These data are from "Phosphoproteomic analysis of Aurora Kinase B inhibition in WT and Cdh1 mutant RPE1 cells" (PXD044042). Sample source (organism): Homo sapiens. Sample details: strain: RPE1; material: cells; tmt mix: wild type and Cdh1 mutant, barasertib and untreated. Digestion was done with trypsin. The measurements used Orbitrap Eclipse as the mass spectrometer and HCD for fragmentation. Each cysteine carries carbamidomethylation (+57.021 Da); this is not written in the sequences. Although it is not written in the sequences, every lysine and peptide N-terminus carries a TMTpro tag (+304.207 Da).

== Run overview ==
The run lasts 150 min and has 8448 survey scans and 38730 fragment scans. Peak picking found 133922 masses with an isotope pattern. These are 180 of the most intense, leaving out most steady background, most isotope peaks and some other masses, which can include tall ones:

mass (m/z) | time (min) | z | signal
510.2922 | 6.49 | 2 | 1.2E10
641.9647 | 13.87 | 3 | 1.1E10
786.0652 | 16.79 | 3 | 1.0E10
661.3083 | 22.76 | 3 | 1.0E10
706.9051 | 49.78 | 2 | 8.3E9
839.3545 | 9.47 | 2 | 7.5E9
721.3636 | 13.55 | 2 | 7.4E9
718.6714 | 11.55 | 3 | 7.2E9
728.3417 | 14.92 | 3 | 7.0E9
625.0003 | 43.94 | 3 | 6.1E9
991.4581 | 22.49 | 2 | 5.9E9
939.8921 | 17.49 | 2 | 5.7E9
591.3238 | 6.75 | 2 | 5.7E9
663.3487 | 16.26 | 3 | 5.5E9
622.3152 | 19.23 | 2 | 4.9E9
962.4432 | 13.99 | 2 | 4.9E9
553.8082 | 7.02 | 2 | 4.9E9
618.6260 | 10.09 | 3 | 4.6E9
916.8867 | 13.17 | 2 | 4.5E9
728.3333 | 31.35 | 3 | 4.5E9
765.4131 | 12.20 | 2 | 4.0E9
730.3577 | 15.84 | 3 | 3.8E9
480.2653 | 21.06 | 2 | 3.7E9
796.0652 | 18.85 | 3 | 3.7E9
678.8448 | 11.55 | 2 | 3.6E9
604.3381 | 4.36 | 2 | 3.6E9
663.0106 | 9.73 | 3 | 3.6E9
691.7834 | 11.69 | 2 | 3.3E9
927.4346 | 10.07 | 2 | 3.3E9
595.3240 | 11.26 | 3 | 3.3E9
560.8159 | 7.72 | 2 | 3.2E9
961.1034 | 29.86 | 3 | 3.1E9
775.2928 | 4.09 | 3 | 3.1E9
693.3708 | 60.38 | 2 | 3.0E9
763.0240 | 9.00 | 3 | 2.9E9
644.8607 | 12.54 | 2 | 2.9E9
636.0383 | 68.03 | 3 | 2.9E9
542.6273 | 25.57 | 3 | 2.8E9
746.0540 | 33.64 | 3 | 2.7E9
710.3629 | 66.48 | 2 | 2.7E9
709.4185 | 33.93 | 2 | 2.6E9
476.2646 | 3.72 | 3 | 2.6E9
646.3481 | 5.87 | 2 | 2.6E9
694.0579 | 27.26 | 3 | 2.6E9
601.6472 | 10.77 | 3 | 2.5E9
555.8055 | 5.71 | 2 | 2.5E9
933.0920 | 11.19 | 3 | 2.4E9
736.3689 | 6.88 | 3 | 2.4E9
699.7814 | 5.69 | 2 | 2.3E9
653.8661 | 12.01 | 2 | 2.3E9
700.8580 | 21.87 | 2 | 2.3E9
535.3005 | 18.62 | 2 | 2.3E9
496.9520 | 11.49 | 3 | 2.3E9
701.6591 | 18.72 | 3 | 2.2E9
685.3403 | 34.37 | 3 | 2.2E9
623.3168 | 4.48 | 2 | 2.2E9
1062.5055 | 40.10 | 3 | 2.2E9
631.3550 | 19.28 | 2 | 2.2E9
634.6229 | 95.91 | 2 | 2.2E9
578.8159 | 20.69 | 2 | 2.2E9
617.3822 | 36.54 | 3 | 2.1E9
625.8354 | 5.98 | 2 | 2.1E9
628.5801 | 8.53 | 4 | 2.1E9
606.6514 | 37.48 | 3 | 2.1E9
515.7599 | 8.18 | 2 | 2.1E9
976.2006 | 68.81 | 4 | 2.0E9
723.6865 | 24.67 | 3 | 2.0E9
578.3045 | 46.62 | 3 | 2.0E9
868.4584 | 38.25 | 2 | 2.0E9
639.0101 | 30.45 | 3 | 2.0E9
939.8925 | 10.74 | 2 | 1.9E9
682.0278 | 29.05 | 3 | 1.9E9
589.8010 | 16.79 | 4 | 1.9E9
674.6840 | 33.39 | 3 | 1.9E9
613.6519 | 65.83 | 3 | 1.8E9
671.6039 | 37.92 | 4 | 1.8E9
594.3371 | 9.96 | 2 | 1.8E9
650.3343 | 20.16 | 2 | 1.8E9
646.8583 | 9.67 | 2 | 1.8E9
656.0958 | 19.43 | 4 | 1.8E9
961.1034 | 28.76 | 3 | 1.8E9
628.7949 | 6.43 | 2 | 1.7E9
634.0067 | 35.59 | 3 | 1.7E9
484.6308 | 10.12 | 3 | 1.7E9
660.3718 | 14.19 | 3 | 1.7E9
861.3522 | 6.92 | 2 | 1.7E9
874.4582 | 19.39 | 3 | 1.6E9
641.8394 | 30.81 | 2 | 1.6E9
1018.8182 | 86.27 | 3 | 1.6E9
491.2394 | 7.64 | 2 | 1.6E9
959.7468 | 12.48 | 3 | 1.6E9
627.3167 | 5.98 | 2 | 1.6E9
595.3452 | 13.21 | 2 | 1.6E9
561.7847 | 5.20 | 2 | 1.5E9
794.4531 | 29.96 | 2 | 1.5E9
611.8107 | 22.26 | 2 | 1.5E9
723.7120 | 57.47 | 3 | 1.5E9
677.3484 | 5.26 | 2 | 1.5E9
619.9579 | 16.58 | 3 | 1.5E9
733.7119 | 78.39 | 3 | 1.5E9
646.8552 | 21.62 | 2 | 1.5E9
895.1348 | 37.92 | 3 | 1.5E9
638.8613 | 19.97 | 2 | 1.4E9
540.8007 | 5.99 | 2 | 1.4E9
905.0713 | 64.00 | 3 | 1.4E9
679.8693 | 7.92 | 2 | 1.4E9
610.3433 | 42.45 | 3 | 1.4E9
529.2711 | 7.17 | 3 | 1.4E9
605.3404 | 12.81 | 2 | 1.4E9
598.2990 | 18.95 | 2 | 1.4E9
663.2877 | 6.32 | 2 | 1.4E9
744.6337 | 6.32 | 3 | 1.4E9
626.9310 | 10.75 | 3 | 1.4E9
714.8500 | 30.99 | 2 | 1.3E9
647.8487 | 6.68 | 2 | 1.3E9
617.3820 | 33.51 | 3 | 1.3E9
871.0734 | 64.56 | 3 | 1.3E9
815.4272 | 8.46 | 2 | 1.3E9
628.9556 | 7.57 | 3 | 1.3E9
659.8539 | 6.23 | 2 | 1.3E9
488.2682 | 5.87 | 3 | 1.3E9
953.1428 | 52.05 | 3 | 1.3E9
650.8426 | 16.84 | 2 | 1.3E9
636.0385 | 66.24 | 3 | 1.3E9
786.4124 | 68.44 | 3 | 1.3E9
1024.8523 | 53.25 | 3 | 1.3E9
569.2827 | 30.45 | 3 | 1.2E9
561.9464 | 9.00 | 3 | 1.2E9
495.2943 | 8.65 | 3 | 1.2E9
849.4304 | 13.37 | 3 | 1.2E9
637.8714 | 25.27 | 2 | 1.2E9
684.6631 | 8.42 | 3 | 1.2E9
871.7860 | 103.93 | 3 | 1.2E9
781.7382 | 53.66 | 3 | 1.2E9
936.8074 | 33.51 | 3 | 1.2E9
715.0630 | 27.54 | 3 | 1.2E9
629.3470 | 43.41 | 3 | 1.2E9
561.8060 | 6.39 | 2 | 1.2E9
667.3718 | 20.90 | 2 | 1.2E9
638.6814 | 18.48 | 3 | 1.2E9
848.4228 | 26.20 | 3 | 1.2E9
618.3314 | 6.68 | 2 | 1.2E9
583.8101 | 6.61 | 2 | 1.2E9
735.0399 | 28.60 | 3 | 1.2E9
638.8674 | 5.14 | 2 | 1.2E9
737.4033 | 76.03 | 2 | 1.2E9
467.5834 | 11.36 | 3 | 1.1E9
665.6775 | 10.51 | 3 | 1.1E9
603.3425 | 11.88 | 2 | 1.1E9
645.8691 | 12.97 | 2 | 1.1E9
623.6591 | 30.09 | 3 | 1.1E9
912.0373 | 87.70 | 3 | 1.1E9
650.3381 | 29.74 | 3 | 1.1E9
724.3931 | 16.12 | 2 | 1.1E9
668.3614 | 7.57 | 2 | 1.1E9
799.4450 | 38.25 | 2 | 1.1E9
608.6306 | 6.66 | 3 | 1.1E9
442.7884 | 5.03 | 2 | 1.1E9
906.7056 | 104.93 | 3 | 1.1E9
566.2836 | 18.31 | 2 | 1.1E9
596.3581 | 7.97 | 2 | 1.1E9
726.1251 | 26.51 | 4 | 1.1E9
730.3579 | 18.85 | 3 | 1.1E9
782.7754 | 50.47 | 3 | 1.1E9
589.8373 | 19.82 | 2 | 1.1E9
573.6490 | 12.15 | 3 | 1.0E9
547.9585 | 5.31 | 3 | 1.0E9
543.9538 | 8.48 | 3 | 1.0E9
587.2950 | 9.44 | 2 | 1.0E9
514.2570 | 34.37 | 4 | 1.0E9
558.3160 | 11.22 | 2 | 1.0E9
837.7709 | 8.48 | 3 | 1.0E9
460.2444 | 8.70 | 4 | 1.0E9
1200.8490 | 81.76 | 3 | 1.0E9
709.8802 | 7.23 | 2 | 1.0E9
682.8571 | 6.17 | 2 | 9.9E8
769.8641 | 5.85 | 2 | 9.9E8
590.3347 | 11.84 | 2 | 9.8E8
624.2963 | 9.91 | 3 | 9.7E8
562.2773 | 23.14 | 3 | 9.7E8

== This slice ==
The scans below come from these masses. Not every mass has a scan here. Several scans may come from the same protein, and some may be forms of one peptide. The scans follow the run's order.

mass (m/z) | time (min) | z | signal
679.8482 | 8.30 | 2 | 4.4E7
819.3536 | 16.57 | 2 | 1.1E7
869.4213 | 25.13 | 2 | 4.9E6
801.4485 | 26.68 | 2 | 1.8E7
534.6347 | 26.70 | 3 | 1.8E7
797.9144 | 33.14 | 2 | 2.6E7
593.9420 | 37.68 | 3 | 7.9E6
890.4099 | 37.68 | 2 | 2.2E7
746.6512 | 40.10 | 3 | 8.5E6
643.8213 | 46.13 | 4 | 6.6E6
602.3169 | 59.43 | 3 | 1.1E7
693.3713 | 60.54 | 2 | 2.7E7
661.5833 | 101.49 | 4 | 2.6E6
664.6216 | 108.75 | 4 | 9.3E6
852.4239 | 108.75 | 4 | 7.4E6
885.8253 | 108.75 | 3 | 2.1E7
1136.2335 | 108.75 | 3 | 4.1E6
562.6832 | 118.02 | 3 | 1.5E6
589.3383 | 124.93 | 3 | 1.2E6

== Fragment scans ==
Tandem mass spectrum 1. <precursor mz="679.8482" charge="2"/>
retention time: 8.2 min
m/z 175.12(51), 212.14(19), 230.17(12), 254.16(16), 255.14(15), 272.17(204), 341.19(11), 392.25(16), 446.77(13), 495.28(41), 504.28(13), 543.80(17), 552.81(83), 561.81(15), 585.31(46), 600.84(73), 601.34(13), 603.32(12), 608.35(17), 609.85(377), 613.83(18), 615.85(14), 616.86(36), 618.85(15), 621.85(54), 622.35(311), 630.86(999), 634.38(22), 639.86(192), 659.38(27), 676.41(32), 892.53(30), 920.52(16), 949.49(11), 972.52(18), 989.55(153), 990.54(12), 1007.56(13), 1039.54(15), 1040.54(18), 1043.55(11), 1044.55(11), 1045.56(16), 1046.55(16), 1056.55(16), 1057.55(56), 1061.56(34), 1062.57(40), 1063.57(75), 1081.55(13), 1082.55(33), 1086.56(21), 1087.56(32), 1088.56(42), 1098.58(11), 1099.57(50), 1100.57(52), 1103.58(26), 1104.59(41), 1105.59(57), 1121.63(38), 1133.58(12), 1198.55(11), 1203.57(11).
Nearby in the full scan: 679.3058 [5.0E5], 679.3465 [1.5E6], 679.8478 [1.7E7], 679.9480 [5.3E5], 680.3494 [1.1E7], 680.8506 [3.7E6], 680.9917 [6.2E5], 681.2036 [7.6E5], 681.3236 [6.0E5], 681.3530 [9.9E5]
Fragment ions: 175.12: y1 | 254.16: y2-H2O | 255.14: y2-NH3 | 272.17: y2 | 341.19: y3-H3PO4 | 392.25: b1 | 495.28: b6-H3PO4^2 | 543.80: b7-H3PO4^2 | 585.31: y5-H3PO4 | 630.86: p-H3PO4^2 | 659.38: b3-NH3 | 676.41: b3 | 892.53: a5 | 920.52: b5 | 989.55: b6-H3PO4
Candidate peptides:
* SQRPFS[Phospho]PR, confident

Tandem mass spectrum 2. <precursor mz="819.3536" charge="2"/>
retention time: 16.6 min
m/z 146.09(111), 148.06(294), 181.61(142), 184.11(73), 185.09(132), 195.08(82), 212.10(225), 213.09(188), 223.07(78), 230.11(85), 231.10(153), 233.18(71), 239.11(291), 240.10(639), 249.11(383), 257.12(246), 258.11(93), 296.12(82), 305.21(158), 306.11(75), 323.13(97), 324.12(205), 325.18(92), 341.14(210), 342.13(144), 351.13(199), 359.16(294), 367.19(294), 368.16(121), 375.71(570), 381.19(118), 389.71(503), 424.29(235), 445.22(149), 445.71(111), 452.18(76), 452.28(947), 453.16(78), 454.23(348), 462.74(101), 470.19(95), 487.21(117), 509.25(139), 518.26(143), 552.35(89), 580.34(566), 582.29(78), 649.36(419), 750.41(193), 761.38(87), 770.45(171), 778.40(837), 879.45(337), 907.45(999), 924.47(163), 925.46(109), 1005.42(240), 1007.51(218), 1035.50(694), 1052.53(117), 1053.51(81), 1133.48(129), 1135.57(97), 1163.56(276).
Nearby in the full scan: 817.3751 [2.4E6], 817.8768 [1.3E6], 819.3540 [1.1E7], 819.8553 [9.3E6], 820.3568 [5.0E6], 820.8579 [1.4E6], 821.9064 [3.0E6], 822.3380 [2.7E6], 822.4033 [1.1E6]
Fragment ions: 148.06: y1 | 212.10: int(QT-H2O) | 230.11: int(QT) | 231.10: y2-H2O | 240.10: int(EQ-H2O) | 249.11: y2 | 257.12: int(QQ) | 258.11: int(EQ) | 305.21: cleaved tag | 359.16: y3-H2O | 424.29: a1 | 452.28: b1 | 487.21: y4-H2O | 552.35: a2 | 580.34: b2 | 649.36: b3-H3PO4 | 778.40: b4-H3PO4 | 907.45: b5-H3PO4 | 1005.42: b5 | 1035.50: b6-H3PO4 | 1133.48: b6 | 1163.56: b7-H3PO4
Candidate peptides:
* FQS[Phospho]EEQQQTE, confident

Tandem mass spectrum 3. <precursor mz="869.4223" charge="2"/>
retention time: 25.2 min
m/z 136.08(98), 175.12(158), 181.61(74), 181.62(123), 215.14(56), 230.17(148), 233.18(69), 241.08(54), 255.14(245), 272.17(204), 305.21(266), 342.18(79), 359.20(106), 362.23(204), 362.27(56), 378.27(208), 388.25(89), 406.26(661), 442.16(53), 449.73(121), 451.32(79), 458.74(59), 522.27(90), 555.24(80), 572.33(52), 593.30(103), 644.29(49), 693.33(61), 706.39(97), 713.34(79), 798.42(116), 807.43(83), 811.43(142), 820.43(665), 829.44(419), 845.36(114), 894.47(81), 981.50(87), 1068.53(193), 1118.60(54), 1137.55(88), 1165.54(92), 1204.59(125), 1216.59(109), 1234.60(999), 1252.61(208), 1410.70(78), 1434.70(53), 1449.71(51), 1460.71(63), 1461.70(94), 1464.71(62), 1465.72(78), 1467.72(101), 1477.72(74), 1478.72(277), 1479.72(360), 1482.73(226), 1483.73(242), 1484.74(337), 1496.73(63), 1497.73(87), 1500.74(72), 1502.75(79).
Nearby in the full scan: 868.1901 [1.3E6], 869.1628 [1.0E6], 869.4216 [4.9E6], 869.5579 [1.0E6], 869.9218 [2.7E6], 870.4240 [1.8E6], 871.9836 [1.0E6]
Fragment ions: 136.08: imm. Y | 175.12: y1 | 215.14: int(TL) | 255.14: y2-NH3 | 272.17: y2 | 305.21: cleaved tag | 342.18: y3-NH3 | 359.20: y3 | 378.27: a1 | 406.26: b1 | 522.27: y4 | 572.33: b3-H3PO4 | 593.30: y5 | 706.39: y6 | 807.43: y7 | 820.43: p-H3PO4^2 | 894.47: y8 | 981.50: y9 | 1068.53: y10 | 1118.60: b9-H3PO4 | 1137.55: y11-H3PO4 | 1234.60: y12-H3PO4
Candidate peptides:
* TPS[Phospho]SSSTLAYSPR, probable

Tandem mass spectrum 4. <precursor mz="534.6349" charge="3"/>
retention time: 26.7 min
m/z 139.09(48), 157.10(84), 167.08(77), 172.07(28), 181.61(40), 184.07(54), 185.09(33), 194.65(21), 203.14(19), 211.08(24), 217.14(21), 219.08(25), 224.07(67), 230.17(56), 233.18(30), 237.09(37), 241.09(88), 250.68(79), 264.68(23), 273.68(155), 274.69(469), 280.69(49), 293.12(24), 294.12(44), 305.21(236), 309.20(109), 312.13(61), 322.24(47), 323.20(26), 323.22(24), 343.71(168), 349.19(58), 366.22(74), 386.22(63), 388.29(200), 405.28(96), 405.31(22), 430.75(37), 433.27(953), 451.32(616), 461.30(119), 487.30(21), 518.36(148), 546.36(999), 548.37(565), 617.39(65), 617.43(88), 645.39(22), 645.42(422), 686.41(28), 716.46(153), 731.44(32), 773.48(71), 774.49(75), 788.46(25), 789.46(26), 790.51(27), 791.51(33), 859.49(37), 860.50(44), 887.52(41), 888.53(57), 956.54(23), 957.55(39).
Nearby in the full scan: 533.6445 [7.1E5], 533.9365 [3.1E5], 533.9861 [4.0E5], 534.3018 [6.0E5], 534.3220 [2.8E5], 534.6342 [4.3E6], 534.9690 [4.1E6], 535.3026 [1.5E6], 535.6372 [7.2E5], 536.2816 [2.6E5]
Fragment ions: 172.07: int(GN) | 274.69: y2^2 | 305.21: cleaved tag | 309.20: y3-H3PO4^2 | 366.22: y4-H3PO4^2 | 405.28: a1 | 433.27: b1 | 451.32: y1 | 518.36: a2 | 546.36: b2 | 548.37: y2 | 617.39: y3-H3PO4 | 617.43: a3 | 645.42: b3 | 716.46: b4 | 731.44: y4-H3PO4 | 773.48: b5 | 788.46: y5-H3PO4 | 859.49: y6-H3PO4 | 887.52: b6 | 956.54: b7-H3PO4
Candidate peptides:
* QLVAGNS[Phospho]PK, confident

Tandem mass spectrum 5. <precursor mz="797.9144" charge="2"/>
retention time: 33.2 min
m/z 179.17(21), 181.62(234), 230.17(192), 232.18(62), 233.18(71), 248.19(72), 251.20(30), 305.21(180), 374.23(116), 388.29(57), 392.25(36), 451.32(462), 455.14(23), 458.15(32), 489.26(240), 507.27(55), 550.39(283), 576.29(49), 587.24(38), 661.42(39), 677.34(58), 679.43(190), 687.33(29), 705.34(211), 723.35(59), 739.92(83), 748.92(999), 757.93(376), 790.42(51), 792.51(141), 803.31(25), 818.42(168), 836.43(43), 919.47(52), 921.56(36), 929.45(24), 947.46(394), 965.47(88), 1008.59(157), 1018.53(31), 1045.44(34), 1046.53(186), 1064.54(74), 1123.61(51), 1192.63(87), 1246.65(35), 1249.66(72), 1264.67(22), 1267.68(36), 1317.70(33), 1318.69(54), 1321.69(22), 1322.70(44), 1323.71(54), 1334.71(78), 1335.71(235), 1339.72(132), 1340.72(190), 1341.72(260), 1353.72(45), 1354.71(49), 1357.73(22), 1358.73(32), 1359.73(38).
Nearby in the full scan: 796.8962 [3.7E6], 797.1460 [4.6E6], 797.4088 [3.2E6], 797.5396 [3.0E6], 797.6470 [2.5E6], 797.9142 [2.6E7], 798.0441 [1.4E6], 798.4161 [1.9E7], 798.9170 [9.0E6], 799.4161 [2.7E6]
Fragment ions: 305.21: cleaved tag | 451.32: y1 | 489.26: b2-H3PO4 | 550.39: y2 | 576.29: b3-H3PO4 | 587.24: b2 | 661.42: y3-H2O | 679.43: y3 | 705.34: b4-H3PO4 | 748.92: p-H3PO4^2 | 792.51: y4 | 803.31: b4 | 818.42: b5-H3PO4 | 921.56: y5 | 947.46: b6-H3PO4 | 1008.59: y6 | 1045.44: b6 | 1046.53: b7-H3PO4 | 1123.61: y7
Candidate peptides:
* S[Phospho]DSELEVK, confident

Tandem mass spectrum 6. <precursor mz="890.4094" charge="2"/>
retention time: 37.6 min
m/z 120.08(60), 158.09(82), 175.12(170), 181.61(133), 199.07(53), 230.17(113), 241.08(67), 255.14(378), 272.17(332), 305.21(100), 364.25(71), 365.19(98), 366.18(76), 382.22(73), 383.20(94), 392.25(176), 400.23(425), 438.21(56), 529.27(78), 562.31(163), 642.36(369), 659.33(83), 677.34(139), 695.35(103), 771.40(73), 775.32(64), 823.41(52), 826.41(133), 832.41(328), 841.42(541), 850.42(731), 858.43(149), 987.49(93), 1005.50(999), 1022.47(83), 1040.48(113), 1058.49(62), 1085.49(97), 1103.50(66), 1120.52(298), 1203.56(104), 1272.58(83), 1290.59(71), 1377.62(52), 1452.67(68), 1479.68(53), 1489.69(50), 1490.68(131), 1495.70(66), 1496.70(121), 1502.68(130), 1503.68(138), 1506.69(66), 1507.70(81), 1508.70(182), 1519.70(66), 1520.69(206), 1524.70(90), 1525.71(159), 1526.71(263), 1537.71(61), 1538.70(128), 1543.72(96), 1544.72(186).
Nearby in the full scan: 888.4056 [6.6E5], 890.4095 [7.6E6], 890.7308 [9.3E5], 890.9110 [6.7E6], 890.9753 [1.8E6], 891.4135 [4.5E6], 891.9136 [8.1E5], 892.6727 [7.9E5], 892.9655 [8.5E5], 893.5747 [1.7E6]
Fragment ions: 120.08: imm. F | 158.09: y1-NH3 | 175.12: y1 | 255.14: y2-NH3 | 272.17: y2 | 305.21: cleaved tag | 364.25: a1 | 382.22: y3-H2O | 383.20: y3-NH3 | 392.25: b1 | 400.23: y3 | 529.27: y4 | 562.31: b3-H3PO4 | 642.36: y5 | 677.34: b4-H3PO4 | 771.40: y6 | 775.32: b4 | 841.42: p-H3PO4^2 | 858.43: y7 | 987.49: y8-H2O | 1005.50: y8 | 1040.48: b7-H3PO4 | 1103.50: y9-NH3 | 1120.52: y9 | 1203.56: y10-H3PO4 | 1290.59: y11-H3PO4
Candidate peptides:
* SST[Phospho]DFSELEQPR, likely
* SS[Phospho]TDFSELEQPR, unlikely
Too few site-determining ions to place the modification firmly.

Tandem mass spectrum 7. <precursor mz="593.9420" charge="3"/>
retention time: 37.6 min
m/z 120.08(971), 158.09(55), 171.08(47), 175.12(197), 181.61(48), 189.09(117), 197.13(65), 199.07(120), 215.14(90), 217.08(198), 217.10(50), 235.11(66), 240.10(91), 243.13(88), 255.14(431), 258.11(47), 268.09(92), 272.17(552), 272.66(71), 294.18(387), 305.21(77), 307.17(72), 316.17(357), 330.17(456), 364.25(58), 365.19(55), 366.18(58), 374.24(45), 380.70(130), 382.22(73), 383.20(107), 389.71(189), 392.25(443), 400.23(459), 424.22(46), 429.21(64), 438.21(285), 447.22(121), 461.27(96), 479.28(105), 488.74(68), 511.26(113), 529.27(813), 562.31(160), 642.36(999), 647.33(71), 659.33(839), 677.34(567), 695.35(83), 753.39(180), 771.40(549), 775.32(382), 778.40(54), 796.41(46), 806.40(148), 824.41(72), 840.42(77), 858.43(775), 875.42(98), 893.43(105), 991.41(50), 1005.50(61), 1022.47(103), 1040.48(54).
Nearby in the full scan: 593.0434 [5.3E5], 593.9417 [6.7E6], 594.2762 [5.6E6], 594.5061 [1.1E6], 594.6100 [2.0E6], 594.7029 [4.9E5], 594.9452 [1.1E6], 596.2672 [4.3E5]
Fragment ions: 120.08: imm. F | 158.09: y1-NH3 | 175.12: y1 | 189.09: int(SE-CO) | 199.07: int(SE-H2O) | 215.14: int(EL-CO) | 217.08: int(SE) | 217.10: int(FS-H2O) | 235.11: int(FS) | 240.10: int(EQ-H2O) | 243.13: int(EL) | 255.14: y2-NH3 | 258.11: int(EQ) | 272.17: y2 | 305.21: cleaved tag | 364.25: a1 | 382.22: y3-H2O | 383.20: y3-NH3 | 392.25: b1 | 400.23: y3 | 461.27: b2-H2O | 479.28: b2 | 511.26: y4-H2O | 529.27: y4 | 562.31: b3-H3PO4 | 642.36: y5 | 677.34: b4-H3PO4 | 753.39: y6-H2O | 771.40: y6 | 775.32: b4 | 824.41: b5-H3PO4 | 840.42: y7-H2O | 858.43: y7 | 991.41: b6-H2O | 1005.50: y8 | 1040.48: b7-H3PO4
Candidate peptides:
* SST[Phospho]DFSELEQPR, likely
* SS[Phospho]TDFSELEQPR, unlikely
Too few site-determining ions to place the modification firmly.

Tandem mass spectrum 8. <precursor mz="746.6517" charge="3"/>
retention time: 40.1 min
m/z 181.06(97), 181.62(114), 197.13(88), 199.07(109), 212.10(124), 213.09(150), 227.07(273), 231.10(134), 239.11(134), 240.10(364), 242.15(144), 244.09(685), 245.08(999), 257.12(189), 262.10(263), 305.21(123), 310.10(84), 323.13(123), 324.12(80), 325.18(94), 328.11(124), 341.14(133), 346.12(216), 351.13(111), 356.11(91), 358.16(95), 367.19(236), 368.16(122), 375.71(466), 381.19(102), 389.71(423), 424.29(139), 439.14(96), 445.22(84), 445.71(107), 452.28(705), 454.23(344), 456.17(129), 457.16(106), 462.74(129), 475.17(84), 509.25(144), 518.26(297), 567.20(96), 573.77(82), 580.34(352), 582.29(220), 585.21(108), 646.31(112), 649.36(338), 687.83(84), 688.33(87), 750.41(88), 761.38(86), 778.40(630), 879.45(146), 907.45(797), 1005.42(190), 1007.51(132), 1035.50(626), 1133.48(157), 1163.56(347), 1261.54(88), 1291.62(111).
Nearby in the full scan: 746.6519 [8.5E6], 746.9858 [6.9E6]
Compared with scan 2, this peptide measures about 600.24 Da heavier. Shared peaks include that scan's b1, b2, b5 and b6.
Fragment ions: 213.09: int(TE-H2O) | 231.10: int(TE) | 242.15: int(LQ) | 244.09: y2-H2O | 245.08: y2-NH3 | 257.12: int(QQ) | 262.10: y2 | 305.21: cleaved tag | 328.11: int(TED-H2O) | 346.12: int(TED) | 358.16: y3-NH3 | 424.29: a1 | 452.28: b1 | 475.17: int(TEDE) | 580.34: b2 | 649.36: b3-H3PO4 | 778.40: b4-H3PO4 | 907.45: b5-H3PO4 | 1005.42: b5 | 1035.50: b6-H3PO4 | 1133.48: b6 | 1163.56: b7-H3PO4 | 1261.54: b7 | 1291.62: b8-H3PO4
Candidate peptides:
* FQS[Phospho]EEQQQTEDELQD, confident

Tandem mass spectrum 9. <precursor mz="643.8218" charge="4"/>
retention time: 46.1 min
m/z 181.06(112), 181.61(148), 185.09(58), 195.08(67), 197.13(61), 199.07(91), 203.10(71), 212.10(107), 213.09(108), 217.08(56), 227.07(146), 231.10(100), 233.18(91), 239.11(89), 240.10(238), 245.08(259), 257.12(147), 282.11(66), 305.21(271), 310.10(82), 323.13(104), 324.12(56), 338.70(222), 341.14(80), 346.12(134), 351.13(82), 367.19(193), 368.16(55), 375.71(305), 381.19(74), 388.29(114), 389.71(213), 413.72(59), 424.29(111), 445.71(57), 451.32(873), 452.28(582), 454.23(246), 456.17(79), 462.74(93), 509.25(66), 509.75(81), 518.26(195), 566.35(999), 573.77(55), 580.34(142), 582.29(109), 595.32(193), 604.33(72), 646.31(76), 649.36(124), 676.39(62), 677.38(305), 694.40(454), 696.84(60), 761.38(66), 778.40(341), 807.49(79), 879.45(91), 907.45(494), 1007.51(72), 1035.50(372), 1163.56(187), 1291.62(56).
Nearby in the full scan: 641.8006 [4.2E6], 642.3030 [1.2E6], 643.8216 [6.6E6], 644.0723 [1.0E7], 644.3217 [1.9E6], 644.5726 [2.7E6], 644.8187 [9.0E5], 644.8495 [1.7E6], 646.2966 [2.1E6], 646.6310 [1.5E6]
Fragment ions: 181.06: int(S[Dehydrated]E-H2O) | 199.07: int(S[Dehydrated]E) | 203.10: int(TE-CO) | 213.09: int(TE-H2O) | 217.08: int(ED-CO) | 227.07: int(ED-H2O) | 231.10: int(TE) | 245.08: int(ED) | 257.12: int(QQ) | 305.21: cleaved tag | 338.70: y3-H2O^2 | 346.12: int(TED) | 424.29: a1 | 451.32: y1 | 452.28: b1 | 456.17: int(QS[Dehydrated]EE) | 566.35: y2 | 580.34: b2 | 582.29: y7-NH3^2 | 649.36: b3 | 676.39: y3-H2O | 677.38: y3-NH3 | 694.40: y3 | 696.84: y9-NH3^2 | 761.38: b4-NH3 | 778.40: b4 | 807.49: y4 | 879.45: a5 | 907.45: b5 | 1007.51: a6 | 1035.50: b6 | 1163.56: b7 | 1291.62: b8
Candidate peptides:
* FQS[Dehydrated]EEQQQTEDELQDK, likely
* FQSE[Dehydrated]EQQQTEDELQDK, unlikely
Too few site-determining ions to place the modification firmly.

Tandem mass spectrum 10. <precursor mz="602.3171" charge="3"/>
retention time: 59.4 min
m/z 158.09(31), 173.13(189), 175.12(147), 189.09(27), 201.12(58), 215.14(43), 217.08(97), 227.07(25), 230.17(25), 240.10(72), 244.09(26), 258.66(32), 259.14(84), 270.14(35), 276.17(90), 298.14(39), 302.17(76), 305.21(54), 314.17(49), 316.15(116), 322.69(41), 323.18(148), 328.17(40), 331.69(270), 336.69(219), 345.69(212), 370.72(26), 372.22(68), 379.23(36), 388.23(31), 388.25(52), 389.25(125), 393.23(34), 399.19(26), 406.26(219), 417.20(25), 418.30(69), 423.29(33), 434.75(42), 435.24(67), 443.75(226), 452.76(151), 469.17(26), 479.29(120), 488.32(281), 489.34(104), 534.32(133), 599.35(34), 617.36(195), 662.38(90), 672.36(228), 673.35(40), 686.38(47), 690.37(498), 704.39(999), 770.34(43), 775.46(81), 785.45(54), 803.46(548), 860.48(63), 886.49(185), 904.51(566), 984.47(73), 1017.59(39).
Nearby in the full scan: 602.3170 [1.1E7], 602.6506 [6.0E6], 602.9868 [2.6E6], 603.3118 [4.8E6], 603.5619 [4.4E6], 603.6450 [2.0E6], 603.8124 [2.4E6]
Fragment ions: 158.09: y1-NH3 | 173.13: int(SL-CO) | 175.12: y1 | 189.09: int(SE-CO) | 201.12: int(SL) | 215.14: int(LT) | 217.08: int(SE) | 259.14: y2-NH3 | 276.17: y2 | 298.14: int(VSE-H2O) | 305.21: cleaved tag | 316.15: int(VSE) | 372.22: y3-NH3 | 389.25: y3 | 393.23: y7-H2O^2 | 406.26: b1 | 417.20: int(TVSE) | 443.75: y8-H2O^2 | 452.76: y8^2 | 469.17: int(S[Phospho]SLT) | 488.32: y4 | 534.32: b2 | 599.35: y5-H2O | 617.36: y5 | 686.38: y6-H2O | 690.37: b4-H3PO4 | 704.39: y6 | 770.34: b4-H2O | 785.45: y7-H2O | 803.46: y7 | 886.49: y8-H2O | 904.51: y8 | 984.47: b6-H2O | 1017.59: y9
Candidate peptides:
* TQS[Phospho]SLTVSEVLTR, probable

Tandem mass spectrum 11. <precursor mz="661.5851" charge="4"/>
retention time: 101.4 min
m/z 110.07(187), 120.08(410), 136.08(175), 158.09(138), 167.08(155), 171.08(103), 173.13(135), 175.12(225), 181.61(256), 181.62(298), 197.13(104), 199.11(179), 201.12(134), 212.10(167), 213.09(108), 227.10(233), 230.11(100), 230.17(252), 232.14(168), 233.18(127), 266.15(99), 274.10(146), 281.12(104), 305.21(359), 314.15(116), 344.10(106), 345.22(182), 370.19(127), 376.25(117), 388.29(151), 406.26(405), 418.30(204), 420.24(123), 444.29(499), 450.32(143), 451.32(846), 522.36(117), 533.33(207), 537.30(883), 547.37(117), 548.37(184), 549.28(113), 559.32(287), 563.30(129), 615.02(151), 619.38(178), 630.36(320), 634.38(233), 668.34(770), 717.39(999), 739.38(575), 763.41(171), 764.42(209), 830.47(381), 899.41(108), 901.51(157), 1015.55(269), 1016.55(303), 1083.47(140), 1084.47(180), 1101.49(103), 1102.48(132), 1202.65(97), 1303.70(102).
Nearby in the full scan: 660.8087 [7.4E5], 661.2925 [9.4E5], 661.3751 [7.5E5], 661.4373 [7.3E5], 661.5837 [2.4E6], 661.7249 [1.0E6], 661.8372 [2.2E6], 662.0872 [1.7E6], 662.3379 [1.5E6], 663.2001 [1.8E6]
Fragment ions: 158.09: y1-NH3 | 173.13: int(SI-CO) | 175.12: y1 | 201.12: int(SI) | 212.10: int(QT-H2O) | 230.11: int(QT) | 232.14: y2 | 274.10: int(SAD) | 305.21: cleaved tag | 345.22: y3 | 406.26: b1 | 444.29: y4 | 537.30: b2 | 559.32: y5 | 630.36: y6 | 668.34: b3 | 717.39: y7 | 739.38: b4 | 763.41: y15-H2O^2 | 830.47: y8 | 899.41: b5 | 901.51: y9 | 1015.55: y10 | 1016.55: y10 13C
Candidate peptides:
* TMMACGGSIQTSVNALSADVLGR, confident

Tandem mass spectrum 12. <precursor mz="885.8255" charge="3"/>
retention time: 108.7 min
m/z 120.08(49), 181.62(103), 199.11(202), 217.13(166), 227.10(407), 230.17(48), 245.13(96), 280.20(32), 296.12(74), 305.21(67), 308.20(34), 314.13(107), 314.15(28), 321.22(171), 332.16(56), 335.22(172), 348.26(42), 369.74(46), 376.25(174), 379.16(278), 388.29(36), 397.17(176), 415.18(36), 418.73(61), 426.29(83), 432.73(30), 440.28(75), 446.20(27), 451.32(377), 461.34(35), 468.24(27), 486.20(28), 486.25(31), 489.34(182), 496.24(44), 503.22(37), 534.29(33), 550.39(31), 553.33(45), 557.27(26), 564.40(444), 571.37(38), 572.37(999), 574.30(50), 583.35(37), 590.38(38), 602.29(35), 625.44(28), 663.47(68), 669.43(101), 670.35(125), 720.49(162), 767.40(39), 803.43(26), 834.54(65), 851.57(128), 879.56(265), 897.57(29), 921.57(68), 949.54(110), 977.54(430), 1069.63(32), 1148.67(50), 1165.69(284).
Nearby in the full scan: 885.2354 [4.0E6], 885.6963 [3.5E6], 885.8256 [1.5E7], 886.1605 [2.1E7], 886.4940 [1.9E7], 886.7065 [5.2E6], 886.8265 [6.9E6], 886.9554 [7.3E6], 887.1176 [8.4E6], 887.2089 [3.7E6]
Fragment ions: 120.08: imm. F | 199.11: int(PE-CO) | 217.13: int(PF-CO) | 227.10: int(PE) | 245.13: int(PF) | 296.12: int(PES-H2O) | 305.21: cleaved tag | 308.20: int(PPL) | 314.13: int(PES) | 314.15: int(PFS-H2O) | 332.16: int(PFS) | 348.26: a1 | 376.25: b1 | 415.18: int(PEST) | 446.20: int(PFSN) | 451.32: y1 | 461.34: a2 | 489.34: b2 | 503.22: int(PFSNG) | 534.29: int(PPLPE) | 564.40: y2 | 572.37: b3-H3PO4 | 583.35: y8^2 | 602.29: int(PFSNGV) | 663.47: y3 | 669.43: b4-H3PO4 | 670.35: b3 | 720.49: y4 | 767.40: b4 | 834.54: y5 | 879.56: b6-H3PO4 | 921.57: y6 | 949.54: a6 | 977.54: b6 | 1148.67: y8-NH3 | 1165.69: y8
Candidate peptides:
* AIT[Phospho]PPLPESTVPFSNGVLK, confident

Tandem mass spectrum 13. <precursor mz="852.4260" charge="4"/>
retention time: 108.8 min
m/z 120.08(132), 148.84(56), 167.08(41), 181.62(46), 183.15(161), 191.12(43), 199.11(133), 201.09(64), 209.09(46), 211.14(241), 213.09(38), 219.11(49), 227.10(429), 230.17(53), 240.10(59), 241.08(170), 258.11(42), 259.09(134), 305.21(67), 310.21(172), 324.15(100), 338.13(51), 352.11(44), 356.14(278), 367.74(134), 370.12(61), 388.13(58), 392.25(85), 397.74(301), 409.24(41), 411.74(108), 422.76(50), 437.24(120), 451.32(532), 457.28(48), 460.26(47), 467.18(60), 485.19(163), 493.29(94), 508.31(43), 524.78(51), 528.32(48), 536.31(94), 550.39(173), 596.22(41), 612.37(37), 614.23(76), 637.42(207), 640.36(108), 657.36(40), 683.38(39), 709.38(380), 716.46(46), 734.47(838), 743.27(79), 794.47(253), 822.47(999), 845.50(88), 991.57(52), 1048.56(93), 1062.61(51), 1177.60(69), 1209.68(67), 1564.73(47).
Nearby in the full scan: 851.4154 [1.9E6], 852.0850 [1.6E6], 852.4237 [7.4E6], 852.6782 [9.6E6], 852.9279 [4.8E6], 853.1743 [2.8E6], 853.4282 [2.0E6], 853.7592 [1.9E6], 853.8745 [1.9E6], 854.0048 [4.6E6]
Fragment ions: 120.08: imm. F | 183.15: int(LP-CO) | 191.12: int(FA-CO) | 199.11: int(PE-CO) | 201.09: int(AE) | 209.09: int(PE-H2O) | 211.14: int(LP) | 219.11: int(FA) | 227.10: int(PE) | 240.10: int(EQ-H2O) | 241.08: int(EE-H2O) | 258.11: int(EQ) | 259.09: int(EE) | 305.21: cleaved tag | 310.21: y3-H2O^2 | 324.15: int(PEP) | 338.13: int(PEE-H2O) | 356.14: int(PEE) | 367.74: y4^2 | 370.12: int(EEE-H2O) | 388.13: int(EEE) | 392.25: b1 | 422.76: y5-H2O^2 | 437.24: int(PEPL) | 451.32: y1 | 457.28: int(PLVF) | 485.19: int(PEEE) | 493.29: b2 | 528.32: int(PLVFA) | 536.31: int(PEPLV) | 550.39: y2 | 612.37: a3 | 614.23: int(PEEEE) | 637.42: y3 | 640.36: b3 | 657.36: int(PLVFAE) | 683.38: int(PEPLVF) | 709.38: b4-H3PO4 | 716.46: y4-H2O | 734.47: y4 | 743.27: int(PEEEEE) | 822.47: b5-H3PO4 | 845.50: y5-NH3 | 991.57: y6 | 1048.56: b7-H3PO4 | 1062.61: y7 | 1177.60: b8-H3PO4 | 1209.68: y8 | 1564.73: b11-H3PO4
Candidate peptides:
* STFS[Phospho]LPEEEEEPEPLVFAEQPSVK, confident

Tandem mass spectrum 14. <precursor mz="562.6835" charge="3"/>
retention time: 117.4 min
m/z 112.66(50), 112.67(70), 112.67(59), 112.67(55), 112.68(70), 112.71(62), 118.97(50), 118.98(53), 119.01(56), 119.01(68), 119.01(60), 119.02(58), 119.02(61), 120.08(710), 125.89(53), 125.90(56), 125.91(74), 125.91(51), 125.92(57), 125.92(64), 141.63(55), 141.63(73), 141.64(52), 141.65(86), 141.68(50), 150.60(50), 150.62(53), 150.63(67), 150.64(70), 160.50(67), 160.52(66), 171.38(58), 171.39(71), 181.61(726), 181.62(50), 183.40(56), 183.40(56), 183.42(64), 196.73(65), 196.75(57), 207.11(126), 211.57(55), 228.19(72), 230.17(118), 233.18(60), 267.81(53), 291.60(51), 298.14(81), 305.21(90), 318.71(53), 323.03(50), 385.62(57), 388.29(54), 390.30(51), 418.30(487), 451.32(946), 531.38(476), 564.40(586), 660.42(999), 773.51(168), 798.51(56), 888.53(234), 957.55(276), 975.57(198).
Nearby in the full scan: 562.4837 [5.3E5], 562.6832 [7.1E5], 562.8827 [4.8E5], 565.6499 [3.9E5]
Fragment ions: 120.08: imm. F | 305.21: cleaved tag | 390.30: a1 | 418.30: b1 | 451.32: y1 | 531.38: b2 | 564.40: y2 | 660.42: b3 | 773.51: b4 | 798.51: y4 | 888.53: b5 | 957.55: b6-H2O | 975.57: b6
Candidate peptides:
* LLELDSFLK, confident

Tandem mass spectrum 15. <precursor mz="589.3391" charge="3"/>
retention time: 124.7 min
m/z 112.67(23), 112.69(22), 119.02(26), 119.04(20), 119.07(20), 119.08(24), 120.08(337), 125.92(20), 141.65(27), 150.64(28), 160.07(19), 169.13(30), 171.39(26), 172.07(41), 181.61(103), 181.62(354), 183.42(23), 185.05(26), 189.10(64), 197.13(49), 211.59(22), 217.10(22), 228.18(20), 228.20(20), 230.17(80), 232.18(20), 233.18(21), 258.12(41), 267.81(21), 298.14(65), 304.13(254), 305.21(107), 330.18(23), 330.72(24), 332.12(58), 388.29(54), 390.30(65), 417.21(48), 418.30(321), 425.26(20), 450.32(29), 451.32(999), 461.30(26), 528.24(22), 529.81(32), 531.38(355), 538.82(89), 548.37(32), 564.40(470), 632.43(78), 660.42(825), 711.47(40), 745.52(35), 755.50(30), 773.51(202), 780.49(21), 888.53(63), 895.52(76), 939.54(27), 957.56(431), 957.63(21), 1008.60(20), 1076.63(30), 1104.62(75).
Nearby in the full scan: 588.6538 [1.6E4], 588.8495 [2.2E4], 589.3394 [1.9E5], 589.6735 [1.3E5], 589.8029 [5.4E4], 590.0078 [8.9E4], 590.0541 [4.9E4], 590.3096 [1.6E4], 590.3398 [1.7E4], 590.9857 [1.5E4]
Relative to scan 14, the neutral mass is about 79.97 Da heavier. Recurring here: that scan's b1, b2, b3, b4, b5, y1 and y2.
Fragment ions: 120.08: imm. F | 305.21: cleaved tag | 390.30: a1 | 418.30: b1 | 451.32: y1 | 531.38: b2 | 564.40: y2 | 632.43: a3 | 660.42: b3 | 711.47: y3 | 745.52: a4 | 755.50: b4-H2O | 773.51: b4 | 780.49: y4-H3PO4 | 888.53: b5 | 895.52: y5-H3PO4 | 957.56: b6-H3PO4 | 1008.60: y6-H3PO4 | 1104.62: b7-H3PO4
Candidate peptides:
* LLELDS[Phospho]FLK, confident

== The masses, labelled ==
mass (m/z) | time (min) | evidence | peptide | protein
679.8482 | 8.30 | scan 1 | SQRPFS[Phospho]PR | LUZP1
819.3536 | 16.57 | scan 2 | FQS[Phospho]EEQQQTE | CSN2 of Bos taurus, a contaminant
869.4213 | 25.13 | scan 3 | TPS[Phospho]SSSTLAYSPR | TRAF7
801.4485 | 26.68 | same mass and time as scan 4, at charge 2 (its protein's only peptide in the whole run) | QLVAGNS[Phospho]PK | RRP36 (rests on one peptide)
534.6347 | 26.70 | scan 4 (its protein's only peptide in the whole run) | QLVAGNS[Phospho]PK | RRP36 (rests on one peptide)
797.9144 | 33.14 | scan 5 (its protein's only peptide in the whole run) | S[Phospho]DSELEVK | LPIN2 (rests on one peptide)
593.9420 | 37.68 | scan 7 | SST[Phospho]DFSELEQPR (site uncertain) | LUZP1
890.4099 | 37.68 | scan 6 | SST[Phospho]DFSELEQPR (site uncertain) | LUZP1
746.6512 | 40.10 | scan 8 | FQS[Phospho]EEQQQTEDELQD | CSN2 of Bos taurus, a contaminant
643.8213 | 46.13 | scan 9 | FQS[Dehydrated]EEQQQTEDELQDK (site uncertain) | CSN2 of Bos taurus, a contaminant
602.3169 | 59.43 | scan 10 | TQS[Phospho]SLTVSEVLTR | LUZP1
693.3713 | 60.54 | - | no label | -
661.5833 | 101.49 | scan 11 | TMMACGGSIQTSVNALSADVLGR | CCT7
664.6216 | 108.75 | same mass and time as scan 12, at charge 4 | AIT[Phospho]PPLPESTVPFSNGVLK | AKAP1
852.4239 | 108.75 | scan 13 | STFS[Phospho]LPEEEEEPEPLVFAEQPSVK | TRAF7
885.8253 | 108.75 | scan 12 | AIT[Phospho]PPLPESTVPFSNGVLK | AKAP1
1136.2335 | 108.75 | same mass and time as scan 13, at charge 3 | STFS[Phospho]LPEEEEEPEPLVFAEQPSVK | TRAF7
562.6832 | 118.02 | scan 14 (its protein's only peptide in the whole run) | LLELDSFLK | PSME3 (rests on one peptide)
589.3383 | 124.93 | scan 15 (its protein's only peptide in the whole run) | LLELDS[Phospho]FLK | PSME3 (rests on one peptide)

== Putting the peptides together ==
- Scans 1, 6, 7 and 10: 3 peptides of Leucine zipper protein 1 (LUZP1, Q86V48). These scans cover residues 740-747, 956-967 and 993-1005 of its 1076 residues.
- Scans 2, 8 and 9: 3 peptides of Beta-casein (CSN2, P02666, Bos taurus), a common contaminant. These scans cover residues 48-63 of its 224 residues.
- Scans 3 and 13: 2 peptides of E3 ubiquitin-protein ligase TRAF7 (TRAF7, Q6Q0C0). These scans cover residues 59-71 and 105-128 of its 670 residues.